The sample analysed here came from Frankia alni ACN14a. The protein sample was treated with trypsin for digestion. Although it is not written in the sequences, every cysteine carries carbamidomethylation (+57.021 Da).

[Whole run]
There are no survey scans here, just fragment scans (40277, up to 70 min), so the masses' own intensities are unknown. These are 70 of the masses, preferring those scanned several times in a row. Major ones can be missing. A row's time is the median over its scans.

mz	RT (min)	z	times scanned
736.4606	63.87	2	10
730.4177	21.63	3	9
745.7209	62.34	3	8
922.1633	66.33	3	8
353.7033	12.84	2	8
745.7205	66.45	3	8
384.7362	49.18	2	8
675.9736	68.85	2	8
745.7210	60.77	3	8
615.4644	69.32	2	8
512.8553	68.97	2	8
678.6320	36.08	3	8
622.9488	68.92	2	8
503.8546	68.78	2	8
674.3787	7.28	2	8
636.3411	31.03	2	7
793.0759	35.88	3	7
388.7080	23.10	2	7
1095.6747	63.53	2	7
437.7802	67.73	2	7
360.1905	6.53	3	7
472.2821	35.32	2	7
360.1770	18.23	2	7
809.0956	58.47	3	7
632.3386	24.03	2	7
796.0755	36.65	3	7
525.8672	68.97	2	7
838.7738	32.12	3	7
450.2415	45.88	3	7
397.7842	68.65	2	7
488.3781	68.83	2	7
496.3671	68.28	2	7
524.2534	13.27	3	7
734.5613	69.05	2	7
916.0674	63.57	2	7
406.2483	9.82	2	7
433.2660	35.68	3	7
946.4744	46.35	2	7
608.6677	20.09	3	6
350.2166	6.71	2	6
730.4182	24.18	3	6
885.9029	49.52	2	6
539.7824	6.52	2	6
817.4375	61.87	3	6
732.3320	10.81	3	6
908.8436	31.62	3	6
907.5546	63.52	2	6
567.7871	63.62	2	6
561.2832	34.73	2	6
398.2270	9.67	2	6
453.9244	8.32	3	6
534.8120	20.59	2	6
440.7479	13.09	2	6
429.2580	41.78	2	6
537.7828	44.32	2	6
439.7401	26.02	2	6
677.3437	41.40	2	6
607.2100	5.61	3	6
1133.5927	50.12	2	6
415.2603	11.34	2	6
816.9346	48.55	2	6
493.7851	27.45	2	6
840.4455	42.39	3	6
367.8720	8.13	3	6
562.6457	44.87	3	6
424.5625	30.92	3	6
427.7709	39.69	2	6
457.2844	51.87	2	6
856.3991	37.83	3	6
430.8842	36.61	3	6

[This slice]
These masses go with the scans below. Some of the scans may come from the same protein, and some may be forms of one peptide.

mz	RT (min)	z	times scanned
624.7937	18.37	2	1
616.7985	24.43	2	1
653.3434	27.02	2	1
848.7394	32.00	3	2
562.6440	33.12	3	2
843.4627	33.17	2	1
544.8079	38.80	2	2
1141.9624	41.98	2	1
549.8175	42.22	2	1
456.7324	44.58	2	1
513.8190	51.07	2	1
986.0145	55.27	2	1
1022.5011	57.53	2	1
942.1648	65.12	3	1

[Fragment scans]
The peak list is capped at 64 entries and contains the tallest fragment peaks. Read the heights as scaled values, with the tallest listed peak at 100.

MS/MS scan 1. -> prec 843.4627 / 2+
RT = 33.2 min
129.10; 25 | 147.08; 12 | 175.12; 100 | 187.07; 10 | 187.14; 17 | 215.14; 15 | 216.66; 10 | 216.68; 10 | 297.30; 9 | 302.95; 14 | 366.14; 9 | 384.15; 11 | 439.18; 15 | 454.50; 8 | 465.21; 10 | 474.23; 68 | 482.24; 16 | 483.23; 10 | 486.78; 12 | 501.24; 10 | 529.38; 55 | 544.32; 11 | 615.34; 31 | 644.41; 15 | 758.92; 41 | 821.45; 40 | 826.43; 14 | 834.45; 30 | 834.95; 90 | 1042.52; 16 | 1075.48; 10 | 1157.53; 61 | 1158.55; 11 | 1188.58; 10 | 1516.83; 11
Likeliest peptide: TLLEQEGRDDLKLR
Conf.: good, 90%
Explained peaks: y1+ = 175.12; y4+ = 529.38; y5+ = 644.41; y8++ = 486.78; y10++ = 615.34; b2+ = 215.14; b9+ = 1042.52; b10+ = 1157.53; a2+ = 187.14; precursor-H2O++ = 834.45; precursor-NH3++ = 834.95; internal EG = 187.07

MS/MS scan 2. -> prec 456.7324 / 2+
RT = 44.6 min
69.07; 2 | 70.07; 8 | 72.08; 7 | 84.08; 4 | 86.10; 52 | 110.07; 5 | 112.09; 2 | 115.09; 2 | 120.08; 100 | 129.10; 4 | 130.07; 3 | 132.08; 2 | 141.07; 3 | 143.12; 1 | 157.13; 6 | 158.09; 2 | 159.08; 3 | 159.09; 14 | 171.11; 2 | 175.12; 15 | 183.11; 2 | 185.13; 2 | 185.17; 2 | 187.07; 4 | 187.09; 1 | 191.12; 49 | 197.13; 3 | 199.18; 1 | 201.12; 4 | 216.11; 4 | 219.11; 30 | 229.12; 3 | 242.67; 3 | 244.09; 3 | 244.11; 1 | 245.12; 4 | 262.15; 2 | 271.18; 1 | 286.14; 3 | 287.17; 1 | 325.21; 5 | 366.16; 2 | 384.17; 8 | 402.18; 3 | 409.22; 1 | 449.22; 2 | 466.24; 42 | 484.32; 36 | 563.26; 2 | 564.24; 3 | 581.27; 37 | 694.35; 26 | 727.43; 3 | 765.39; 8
Likeliest peptide: FAIDGFSR
Conf.: firm, 99%
Explained peaks: y1+ = 175.12; y2+ = 262.15; y3+ = 409.22; y4+ = 466.24; y5+ = 581.27; y6+ = 694.35; y7+ = 765.39; b2+ = 219.11; y1-NH3+ = 158.09; y2-NH3+ = 245.12; y4-NH3+ = 449.22; y5-H2O+ = 563.26; y5-NH3+ = 564.24; a2+ = 191.12; internal AI-CO = 157.13; internal AI = 185.13; internal ID-CO = 201.12; internal ID = 229.12; internal IDG = 286.14; imm. L/I = 86.10; imm. R-NH3 = 112.09; imm. F = 120.08

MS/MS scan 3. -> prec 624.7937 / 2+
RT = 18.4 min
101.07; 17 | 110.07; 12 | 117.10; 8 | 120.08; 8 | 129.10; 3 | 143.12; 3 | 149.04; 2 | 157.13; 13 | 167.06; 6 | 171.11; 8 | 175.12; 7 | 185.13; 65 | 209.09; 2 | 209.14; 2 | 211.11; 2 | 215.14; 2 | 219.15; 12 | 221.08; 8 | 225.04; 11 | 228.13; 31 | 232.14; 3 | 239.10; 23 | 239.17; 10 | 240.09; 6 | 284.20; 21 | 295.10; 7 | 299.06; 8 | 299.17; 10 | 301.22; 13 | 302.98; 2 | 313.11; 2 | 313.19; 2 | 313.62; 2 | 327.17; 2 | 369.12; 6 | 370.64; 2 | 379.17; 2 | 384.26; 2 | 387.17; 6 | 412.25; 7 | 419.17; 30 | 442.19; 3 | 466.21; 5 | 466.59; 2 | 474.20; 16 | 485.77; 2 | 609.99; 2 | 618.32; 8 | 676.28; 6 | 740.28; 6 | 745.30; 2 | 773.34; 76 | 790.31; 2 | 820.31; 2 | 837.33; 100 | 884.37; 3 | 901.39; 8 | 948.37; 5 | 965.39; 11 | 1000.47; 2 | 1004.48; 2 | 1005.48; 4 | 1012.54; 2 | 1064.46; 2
Likeliest peptide: IAVQPGGCSGM[Oxidation]R
Conf.: firm, 99%
Explained peaks: y1+ = 175.12; y3+ = 379.17; y4+ = 466.21; y7+ = 740.28; y7++ = 370.64; y8+ = 837.33; y8++ = 419.17; y9+ = 965.39; y10+ = 1064.46; b2+ = 185.13; b3+ = 284.20; b4+ = 412.25; y7-CH4SO+ = 676.28; y8-CH4SO+ = 773.34; y8-NH3+ = 820.31; y8-CH4SO++ = 387.17; y9-CH4SO+ = 901.39; y9-NH3+ = 948.37; y9-H2O++ = 474.20; y10-CH4SO+ = 1000.47; a2+ = 157.13; a4+ = 384.26; internal AV-CO = 143.12; internal AV = 171.11; internal VQ = 228.13; internal AVQ = 299.17; imm. Q = 101.07

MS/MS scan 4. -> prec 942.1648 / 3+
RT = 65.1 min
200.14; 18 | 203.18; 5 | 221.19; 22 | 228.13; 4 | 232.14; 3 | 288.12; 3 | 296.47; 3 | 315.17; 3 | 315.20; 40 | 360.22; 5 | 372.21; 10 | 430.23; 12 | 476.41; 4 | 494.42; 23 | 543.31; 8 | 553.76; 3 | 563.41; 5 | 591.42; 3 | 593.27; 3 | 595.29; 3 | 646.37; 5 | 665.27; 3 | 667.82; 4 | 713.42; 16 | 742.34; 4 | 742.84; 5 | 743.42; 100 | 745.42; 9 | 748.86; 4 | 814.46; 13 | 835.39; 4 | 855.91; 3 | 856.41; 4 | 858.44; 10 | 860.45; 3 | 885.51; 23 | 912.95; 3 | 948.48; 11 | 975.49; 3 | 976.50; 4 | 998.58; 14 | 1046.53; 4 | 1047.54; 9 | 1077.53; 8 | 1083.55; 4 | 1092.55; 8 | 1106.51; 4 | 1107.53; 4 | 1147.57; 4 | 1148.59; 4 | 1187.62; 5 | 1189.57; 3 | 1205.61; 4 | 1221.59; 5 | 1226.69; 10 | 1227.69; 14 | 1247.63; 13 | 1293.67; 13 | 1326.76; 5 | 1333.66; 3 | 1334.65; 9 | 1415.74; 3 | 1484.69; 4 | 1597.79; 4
Likeliest peptide: no reliable match

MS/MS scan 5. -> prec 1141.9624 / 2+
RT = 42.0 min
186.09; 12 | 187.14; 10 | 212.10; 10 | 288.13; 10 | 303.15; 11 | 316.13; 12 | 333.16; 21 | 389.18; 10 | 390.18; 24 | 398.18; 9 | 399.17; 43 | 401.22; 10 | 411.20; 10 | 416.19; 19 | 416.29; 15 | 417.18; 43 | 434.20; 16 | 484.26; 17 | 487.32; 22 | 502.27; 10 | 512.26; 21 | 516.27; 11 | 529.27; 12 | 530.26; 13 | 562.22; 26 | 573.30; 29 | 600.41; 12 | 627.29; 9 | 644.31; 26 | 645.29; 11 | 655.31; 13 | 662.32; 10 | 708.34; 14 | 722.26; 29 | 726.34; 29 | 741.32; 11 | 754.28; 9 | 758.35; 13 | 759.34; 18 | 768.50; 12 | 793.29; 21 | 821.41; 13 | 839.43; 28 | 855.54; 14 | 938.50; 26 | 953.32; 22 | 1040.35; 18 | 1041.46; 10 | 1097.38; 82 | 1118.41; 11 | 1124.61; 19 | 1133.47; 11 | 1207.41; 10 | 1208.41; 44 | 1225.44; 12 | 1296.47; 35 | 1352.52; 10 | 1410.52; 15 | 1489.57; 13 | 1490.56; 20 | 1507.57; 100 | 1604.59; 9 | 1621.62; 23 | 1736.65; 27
Likeliest peptide: QGFTIDNPNAQGSCACGDSFH
Conf.: firm, 99%
Explained peaks: y2+ = 303.15; y3+ = 390.18; y5+ = 562.22; y6+ = 722.26; y7+ = 793.29; y8+ = 953.32; y9+ = 1040.35; y10+ = 1097.38; y11+ = 1225.44; y12+ = 1296.47; y13+ = 1410.52; y14+ = 1507.57; y14++ = 754.28; y15+ = 1621.62; y16+ = 1736.65; b2+ = 186.09; b3+ = 333.16; b4+ = 434.20; b6+ = 662.32; y11-H2O+ = 1207.41; y11-NH3+ = 1208.41; y14-H2O+ = 1489.57; y14-NH3+ = 1490.56; y15-NH3+ = 1604.59; b3-NH3+ = 316.13; b4-H2O+ = 416.19; b4-NH3+ = 417.18; b5-H2O+ = 529.27; b5-NH3+ = 530.26; b6-H2O+ = 644.31; b6-NH3+ = 645.29; b7-H2O+ = 758.35; b7-NH3+ = 759.34; b10-NH3+ = 1041.46; internal NP = 212.10; internal PNAQ = 411.20

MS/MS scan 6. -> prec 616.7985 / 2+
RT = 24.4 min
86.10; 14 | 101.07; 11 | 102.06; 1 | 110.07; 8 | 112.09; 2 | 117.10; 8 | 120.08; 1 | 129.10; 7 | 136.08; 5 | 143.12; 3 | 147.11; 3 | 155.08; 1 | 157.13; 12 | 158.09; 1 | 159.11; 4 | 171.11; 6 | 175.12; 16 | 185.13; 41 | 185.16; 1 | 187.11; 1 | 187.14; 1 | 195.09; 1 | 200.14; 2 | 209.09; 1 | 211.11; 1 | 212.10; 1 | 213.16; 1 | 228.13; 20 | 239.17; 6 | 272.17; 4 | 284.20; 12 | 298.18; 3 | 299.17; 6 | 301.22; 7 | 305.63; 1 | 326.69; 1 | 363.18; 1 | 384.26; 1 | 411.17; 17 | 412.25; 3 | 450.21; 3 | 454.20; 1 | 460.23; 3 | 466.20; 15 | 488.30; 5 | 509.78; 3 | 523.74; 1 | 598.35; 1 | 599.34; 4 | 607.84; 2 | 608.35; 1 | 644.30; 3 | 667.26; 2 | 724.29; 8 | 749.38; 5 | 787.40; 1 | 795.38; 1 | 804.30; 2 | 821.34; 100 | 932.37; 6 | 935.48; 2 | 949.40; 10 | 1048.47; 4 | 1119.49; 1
Against scan 3, this peptide measures about 15.99 Da lighter. Recurring here: that scan's b2+, b3+, b4+ and y1+. Shifted by that mass, divided by the ion's charge: scan 3's y3+ to 363.18, y4+ to 450.21, y7+ to 724.29, y8+ to 821.34, y8++ to 411.17.
Likeliest peptide: IAVQPGGCSGMR
Conf.: firm, 99%
Explained peaks: y1+ = 175.12; y3+ = 363.18; y4+ = 450.21; y6+ = 667.26; y7+ = 724.29; y8+ = 821.34; y8++ = 411.17; y9+ = 949.40; y10+ = 1048.47; y11+ = 1119.49; b2+ = 185.13; b3+ = 284.20; b4+ = 412.25; y1-NH3+ = 158.09; y8-NH3+ = 804.30; y9-NH3+ = 932.37; y9-H2O++ = 466.20; a2+ = 157.13; a4+ = 384.26; internal AV-CO = 143.12; internal PG = 155.08; internal AV = 171.11; internal VQ-CO = 200.14; internal PGG = 212.10; internal VQ = 228.13; internal AVQ = 299.17; imm. L/I = 86.10; imm. Q = 101.07; imm. R-NH3 = 112.09

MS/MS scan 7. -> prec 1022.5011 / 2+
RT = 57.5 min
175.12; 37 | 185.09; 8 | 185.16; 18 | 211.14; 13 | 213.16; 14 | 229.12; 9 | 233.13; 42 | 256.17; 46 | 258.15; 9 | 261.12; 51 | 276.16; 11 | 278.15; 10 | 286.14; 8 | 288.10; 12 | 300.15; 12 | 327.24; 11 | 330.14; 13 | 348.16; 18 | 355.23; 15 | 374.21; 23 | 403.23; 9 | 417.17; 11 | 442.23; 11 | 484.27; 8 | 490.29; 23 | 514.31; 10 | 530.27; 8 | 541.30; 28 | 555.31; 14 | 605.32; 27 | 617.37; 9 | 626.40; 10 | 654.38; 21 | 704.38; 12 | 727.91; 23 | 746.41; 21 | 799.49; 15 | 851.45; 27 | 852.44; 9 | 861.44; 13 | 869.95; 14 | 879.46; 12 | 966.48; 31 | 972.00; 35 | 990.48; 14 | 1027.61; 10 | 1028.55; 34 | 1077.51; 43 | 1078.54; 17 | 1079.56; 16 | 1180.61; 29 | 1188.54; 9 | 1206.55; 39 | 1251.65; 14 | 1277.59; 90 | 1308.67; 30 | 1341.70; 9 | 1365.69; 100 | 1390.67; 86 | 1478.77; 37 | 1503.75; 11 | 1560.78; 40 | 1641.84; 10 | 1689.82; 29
Likeliest peptide: MSSPYLGGATIDFVDTIEK
Conf.: firm, 99%
Explained peaks: y2+ = 276.16; y4+ = 490.29; y5+ = 605.32; y6+ = 704.38; y7+ = 851.45; y8+ = 966.48; y9+ = 1079.56; y10+ = 1180.61; y11+ = 1251.65; y12+ = 1308.67; y13+ = 1365.69; y14+ = 1478.77; y15+ = 1641.84; y16++ = 869.95; y2-H2O+ = 258.15; y16-NH3++ = 861.44; b3-H2O+ = 288.10; internal SPY = 348.16; internal PYL = 374.21

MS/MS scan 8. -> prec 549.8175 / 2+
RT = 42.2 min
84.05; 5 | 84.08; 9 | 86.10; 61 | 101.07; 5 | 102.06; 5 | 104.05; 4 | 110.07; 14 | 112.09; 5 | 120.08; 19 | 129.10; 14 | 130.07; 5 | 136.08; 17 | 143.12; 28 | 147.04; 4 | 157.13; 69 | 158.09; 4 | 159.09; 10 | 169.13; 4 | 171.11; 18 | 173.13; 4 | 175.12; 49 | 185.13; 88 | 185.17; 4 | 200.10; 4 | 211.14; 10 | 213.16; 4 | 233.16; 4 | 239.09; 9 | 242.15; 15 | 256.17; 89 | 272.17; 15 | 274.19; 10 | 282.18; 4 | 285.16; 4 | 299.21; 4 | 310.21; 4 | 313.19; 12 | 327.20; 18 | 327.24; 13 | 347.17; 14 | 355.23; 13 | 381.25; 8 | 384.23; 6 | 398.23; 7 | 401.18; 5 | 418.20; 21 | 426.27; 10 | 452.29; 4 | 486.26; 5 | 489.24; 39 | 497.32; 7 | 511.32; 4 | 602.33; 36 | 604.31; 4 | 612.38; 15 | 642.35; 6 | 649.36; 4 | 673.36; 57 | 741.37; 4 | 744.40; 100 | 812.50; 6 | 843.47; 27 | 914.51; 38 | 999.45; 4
Likeliest peptide: ALAVAALAAGDR
Conf.: firm, 99%
Explained peaks: y1+ = 175.12; y3+ = 347.17; y4+ = 418.20; y5+ = 489.24; y6+ = 602.33; y7+ = 673.36; y8+ = 744.40; y9+ = 843.47; y10+ = 914.51; b2+ = 185.13; b3+ = 256.17; b4+ = 355.23; b5+ = 426.27; y1-NH3+ = 158.09; y4-NH3+ = 401.18; a2+ = 157.13; a4+ = 327.24; internal AV-CO = 143.12; internal AV = 171.11; internal AAG = 200.10; internal AVA = 242.15; internal AVAA = 313.19; internal AALA = 327.20; imm. L/I = 86.10; imm. R-NH3 = 112.09

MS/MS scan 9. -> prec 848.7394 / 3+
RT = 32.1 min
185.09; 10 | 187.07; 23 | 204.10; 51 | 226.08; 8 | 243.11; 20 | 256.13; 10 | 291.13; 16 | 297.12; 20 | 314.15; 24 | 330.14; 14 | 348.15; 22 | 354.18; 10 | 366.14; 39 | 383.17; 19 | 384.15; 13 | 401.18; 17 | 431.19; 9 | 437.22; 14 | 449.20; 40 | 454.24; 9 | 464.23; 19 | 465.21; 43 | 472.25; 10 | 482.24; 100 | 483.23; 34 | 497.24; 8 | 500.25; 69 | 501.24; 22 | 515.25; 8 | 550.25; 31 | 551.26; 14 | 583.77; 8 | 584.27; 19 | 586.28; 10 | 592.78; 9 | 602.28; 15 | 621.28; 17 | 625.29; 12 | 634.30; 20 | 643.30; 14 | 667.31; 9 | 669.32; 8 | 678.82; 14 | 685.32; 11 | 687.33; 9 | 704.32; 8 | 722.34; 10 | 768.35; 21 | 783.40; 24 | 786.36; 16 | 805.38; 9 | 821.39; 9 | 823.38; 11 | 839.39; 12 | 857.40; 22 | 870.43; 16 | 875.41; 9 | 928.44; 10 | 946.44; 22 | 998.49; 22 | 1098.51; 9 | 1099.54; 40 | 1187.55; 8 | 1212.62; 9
Likeliest peptide: no confident match

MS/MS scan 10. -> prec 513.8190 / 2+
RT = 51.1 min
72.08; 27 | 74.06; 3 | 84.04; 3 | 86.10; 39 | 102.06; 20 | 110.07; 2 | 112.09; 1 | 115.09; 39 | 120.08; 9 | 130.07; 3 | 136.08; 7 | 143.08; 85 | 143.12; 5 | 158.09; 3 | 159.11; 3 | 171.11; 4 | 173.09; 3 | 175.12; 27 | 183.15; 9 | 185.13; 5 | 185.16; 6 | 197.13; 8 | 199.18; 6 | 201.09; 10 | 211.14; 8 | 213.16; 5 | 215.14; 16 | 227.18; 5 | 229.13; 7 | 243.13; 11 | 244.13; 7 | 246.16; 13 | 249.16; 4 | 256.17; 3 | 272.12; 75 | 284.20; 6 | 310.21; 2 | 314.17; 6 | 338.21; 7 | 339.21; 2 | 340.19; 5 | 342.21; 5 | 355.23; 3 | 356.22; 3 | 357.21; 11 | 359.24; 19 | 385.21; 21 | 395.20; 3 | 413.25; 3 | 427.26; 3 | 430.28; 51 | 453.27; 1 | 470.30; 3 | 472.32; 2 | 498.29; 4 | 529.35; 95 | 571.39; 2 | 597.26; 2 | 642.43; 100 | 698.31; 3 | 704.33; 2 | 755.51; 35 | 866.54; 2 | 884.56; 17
Likeliest peptide: AAEILVALAR
Conf.: firm, 99%
Explained peaks: y1+ = 175.12; y2+ = 246.16; y3+ = 359.24; y4+ = 430.28; y5+ = 529.35; y6+ = 642.43; y7+ = 755.51; y8+ = 884.56; b2+ = 143.08; b3+ = 272.12; b4+ = 385.21; b5+ = 498.29; y1-NH3+ = 158.09; y2-NH3+ = 229.13; y3-NH3+ = 342.21; y4-NH3+ = 413.25; y8-H2O+ = 866.54; a2+ = 115.09; a3+ = 244.13; a4+ = 357.21; a5+ = 470.30; internal VA-CO = 143.12; internal VA = 171.11; internal AE-CO = 173.09; internal AL = 185.13; internal LV-CO = 185.16; internal IL-CO = 199.18; internal AE = 201.09; internal LV = 213.16; internal EI-CO = 215.14; internal IL = 227.18; internal EI = 243.13; internal ALA = 256.17; internal LVA = 284.20; internal AEI = 314.17; internal EIL-H2O = 338.21; internal VALA = 355.23; internal EIL = 356.22; internal AEIL = 427.26; imm. V = 72.08; imm. E-H2O = 84.04; imm. L/I = 86.10; imm. E = 102.06; imm. R-NH3 = 112.09

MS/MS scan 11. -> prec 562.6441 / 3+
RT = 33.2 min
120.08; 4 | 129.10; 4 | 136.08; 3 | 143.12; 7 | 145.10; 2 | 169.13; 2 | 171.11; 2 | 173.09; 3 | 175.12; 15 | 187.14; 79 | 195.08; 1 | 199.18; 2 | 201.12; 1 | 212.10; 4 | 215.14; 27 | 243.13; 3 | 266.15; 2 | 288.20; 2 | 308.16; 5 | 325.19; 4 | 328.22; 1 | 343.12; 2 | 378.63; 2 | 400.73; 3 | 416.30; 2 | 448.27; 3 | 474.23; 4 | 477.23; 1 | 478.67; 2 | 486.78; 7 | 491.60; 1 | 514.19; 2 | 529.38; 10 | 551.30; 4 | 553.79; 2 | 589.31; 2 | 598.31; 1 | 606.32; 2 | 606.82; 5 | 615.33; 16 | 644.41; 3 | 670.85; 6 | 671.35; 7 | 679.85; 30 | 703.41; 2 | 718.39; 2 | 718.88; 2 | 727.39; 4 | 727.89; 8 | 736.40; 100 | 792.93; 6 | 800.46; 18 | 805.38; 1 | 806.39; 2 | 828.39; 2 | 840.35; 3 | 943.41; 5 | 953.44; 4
Same neutral mass as scan 1, at another charge and at about the same time. Shared peaks include that scan's b2+, y1+, y4+, y5+, y8++ and y10++.
Likeliest peptide: TLLEQEGRDDLKLR
Conf.: firm, 99%
Explained peaks: y1+ = 175.12; y2+ = 288.20; y3+ = 416.30; y4+ = 529.38; y5+ = 644.41; y8++ = 486.78; y9++ = 551.30; y10++ = 615.33; y11++ = 679.85; y12++ = 736.40; y13++ = 792.93; b2+ = 215.14; b3+ = 328.22; y10-H2O++ = 606.32; y10-NH3++ = 606.82; y11-H2O++ = 670.85; y12-H2O++ = 727.39; y12-NH3++ = 727.89; a2+ = 187.14; internal LE = 243.13; y11-H2O++ M+1 = 671.35

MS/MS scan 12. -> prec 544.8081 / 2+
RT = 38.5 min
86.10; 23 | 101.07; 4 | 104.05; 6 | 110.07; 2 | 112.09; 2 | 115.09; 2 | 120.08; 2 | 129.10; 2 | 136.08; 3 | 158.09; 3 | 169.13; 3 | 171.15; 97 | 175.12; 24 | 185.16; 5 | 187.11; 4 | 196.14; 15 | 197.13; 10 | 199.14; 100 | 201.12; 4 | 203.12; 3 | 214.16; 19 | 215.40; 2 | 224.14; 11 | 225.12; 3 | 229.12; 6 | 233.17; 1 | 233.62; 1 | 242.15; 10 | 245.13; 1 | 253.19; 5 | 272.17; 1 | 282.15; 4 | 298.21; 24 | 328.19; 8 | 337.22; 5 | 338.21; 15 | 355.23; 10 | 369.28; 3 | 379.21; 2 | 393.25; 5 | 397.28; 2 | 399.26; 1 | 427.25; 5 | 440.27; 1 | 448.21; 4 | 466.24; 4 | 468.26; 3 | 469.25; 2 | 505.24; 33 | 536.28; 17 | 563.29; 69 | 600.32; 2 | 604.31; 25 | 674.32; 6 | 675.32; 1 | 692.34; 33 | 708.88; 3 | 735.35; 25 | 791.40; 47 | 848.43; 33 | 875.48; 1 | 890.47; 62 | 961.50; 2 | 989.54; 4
Likeliest peptide: VVVVEPSGFR
Conf.: firm, 99%
Explained peaks: y1+ = 175.12; y3+ = 379.21; y4+ = 466.24; y5+ = 563.29; y5++ = 282.15; y6+ = 692.34; y7+ = 791.40; y8+ = 890.47; y9+ = 989.54; b2+ = 199.14; b3+ = 298.21; b4+ = 397.28; y1-NH3+ = 158.09; y6-H2O+ = 674.32; a2+ = 171.15; a4+ = 369.28; internal VE-CO = 201.12; internal VE = 229.12; internal VVE = 328.19; internal VVVE = 427.25; imm. R-NH3 = 112.09; imm. F = 120.08

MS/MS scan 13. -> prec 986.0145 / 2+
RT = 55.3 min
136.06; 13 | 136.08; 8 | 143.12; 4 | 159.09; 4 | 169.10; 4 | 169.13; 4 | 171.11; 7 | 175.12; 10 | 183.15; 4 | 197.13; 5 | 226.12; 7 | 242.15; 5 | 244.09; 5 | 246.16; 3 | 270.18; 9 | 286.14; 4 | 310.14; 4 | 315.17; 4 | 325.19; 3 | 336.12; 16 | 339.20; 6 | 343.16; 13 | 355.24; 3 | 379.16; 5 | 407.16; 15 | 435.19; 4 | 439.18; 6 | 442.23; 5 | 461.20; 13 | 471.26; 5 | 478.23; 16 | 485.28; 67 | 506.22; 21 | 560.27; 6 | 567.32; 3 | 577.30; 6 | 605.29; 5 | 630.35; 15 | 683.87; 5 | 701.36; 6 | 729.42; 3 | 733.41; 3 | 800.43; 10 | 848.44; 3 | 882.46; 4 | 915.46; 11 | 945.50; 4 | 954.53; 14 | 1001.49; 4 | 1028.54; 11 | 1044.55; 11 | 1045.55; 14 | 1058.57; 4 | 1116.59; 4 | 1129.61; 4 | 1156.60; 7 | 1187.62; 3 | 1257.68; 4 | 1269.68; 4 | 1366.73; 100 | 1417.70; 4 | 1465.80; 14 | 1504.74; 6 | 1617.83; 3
Likeliest peptide: YGDAVVPLQLDVTDPAAAR
Conf.: firm, 99%
Explained peaks: y1+ = 175.12; y2+ = 246.16; y5+ = 485.28; y7+ = 701.36; y8+ = 800.43; y9+ = 915.46; y10+ = 1028.54; y11+ = 1156.60; y12+ = 1269.68; y13+ = 1366.73; y13++ = 683.87; y14+ = 1465.80; b3+ = 336.12; b4+ = 407.16; b5+ = 506.22; b6+ = 605.29; a4+ = 379.16; a5+ = 478.23; a6+ = 577.30; internal AV-CO = 143.12; internal PA = 169.10; internal VP-CO = 169.13; internal AV = 171.11; internal VP = 197.13; internal GDA = 244.09; internal AVV = 270.18; internal DAV = 286.14; internal PLQ = 339.20; internal GDAV = 343.16; internal PLQLD = 567.32; imm. Y = 136.08
Probable co-eluting peptide: QLLLSCGAALCNAQLALR [z=2] - b2+ = 242.15; b3+ = 355.24; y9+ = 1058.57; y10+ = 1129.61; y12+ = 1257.68; y13+ = 1417.70; y14+ = 1504.74; y15+ = 1617.83

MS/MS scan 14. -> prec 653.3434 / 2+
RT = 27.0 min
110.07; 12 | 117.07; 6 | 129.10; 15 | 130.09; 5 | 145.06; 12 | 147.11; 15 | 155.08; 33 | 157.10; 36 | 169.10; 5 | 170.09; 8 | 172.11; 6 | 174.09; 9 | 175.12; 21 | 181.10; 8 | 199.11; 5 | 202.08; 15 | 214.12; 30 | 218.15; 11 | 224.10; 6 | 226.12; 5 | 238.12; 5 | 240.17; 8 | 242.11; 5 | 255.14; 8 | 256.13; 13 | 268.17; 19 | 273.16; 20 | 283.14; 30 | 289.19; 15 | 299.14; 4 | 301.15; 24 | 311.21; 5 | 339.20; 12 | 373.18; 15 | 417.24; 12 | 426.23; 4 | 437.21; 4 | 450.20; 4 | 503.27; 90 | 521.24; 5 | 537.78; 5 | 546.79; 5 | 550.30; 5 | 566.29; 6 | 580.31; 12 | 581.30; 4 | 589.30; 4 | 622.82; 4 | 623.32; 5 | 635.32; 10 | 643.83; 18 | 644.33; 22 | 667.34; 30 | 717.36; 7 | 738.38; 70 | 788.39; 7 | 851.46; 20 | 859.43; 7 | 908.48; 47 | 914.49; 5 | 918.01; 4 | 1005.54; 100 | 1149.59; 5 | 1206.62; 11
Likeliest peptide: VGGSPGIASYQAAK
Conf.: firm, 99%
Explained peaks: y1+ = 147.11; y2+ = 218.15; y3+ = 289.19; y4+ = 417.24; y5+ = 580.31; y6+ = 667.34; y7+ = 738.38; y8+ = 851.46; y8++ = 426.23; y9+ = 908.48; y10+ = 1005.54; y10++ = 503.27; y11++ = 546.79; y12+ = 1149.59; y13+ = 1206.62; b2+ = 157.10; b3+ = 214.12; b4+ = 301.15; y1-NH3+ = 130.09; y11-H2O++ = 537.78; y12-H2O++ = 566.29; b4-H2O+ = 283.14; b6-H2O+ = 437.21; b7-H2O+ = 550.30; a2+ = 129.10; a4+ = 273.16; precursor-H2O++ = 644.33; internal GS-CO = 117.07; internal GS = 145.06; internal PG = 155.08; internal GGS = 202.08; internal GSP-H2O = 224.10; internal GSP = 242.11; internal PGI = 268.17; internal GGSP = 299.14; internal PGIA = 339.20; internal ASYQ = 450.20; internal PGIASY = 589.30

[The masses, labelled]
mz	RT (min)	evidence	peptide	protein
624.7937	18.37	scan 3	IAVQPGGCSGM[Oxidation]R	Core domain-containing protein (Q0RFH6)
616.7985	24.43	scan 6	IAVQPGGCSGMR	Core domain-containing protein (Q0RFH6)
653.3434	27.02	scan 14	VGGSPGIASYQAAK	Putatine short chain dehydrogenase/reductase (Q0REU7)
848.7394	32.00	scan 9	unknown	-
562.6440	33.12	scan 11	TLLEQEGRDDLKLR	Core domain-containing protein (Q0RFH6)
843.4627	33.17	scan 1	TLLEQEGRDDLKLR	Core domain-containing protein (Q0RFH6)
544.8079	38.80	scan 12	VVVVEPSGFR	Putatine short chain dehydrogenase/reductase (Q0REU7)
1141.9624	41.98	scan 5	QGFTIDNPNAQGSCACGDSFH	Core domain-containing protein (Q0RFH6)
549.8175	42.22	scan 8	ALAVAALAAGDR	Putatine short chain dehydrogenase/reductase (Q0REU7)
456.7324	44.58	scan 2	FAIDGFSR	Putatine short chain dehydrogenase/reductase (Q0REU7)
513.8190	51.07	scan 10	AAEILVALAR	Putatine short chain dehydrogenase/reductase (Q0REU7)
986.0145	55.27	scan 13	YGDAVVPLQLDVTDPAAAR	Putatine short chain dehydrogenase/reductase (Q0REU7)
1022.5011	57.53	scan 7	MSSPYLGGATIDFVDTIEK	Core domain-containing protein (Q0RFH6)
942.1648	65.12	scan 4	unknown	-

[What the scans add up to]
- Scans 1, 3, 5, 6, 7 and 11: 4 peptides of Core domain-containing protein (FRAAL5127, Q0RFH6). These scans cover residues 28-53 and 81-120 of its 120 residues.
- Scans 2, 8, 10, 12, 13 and 14: 6 peptides of Putatine short chain dehydrogenase/reductase (FRAAL5375, Q0REU7). These scans cover residues 34-45, 63-81, 157-178, 191-200 and 242-251 of its 306 residues.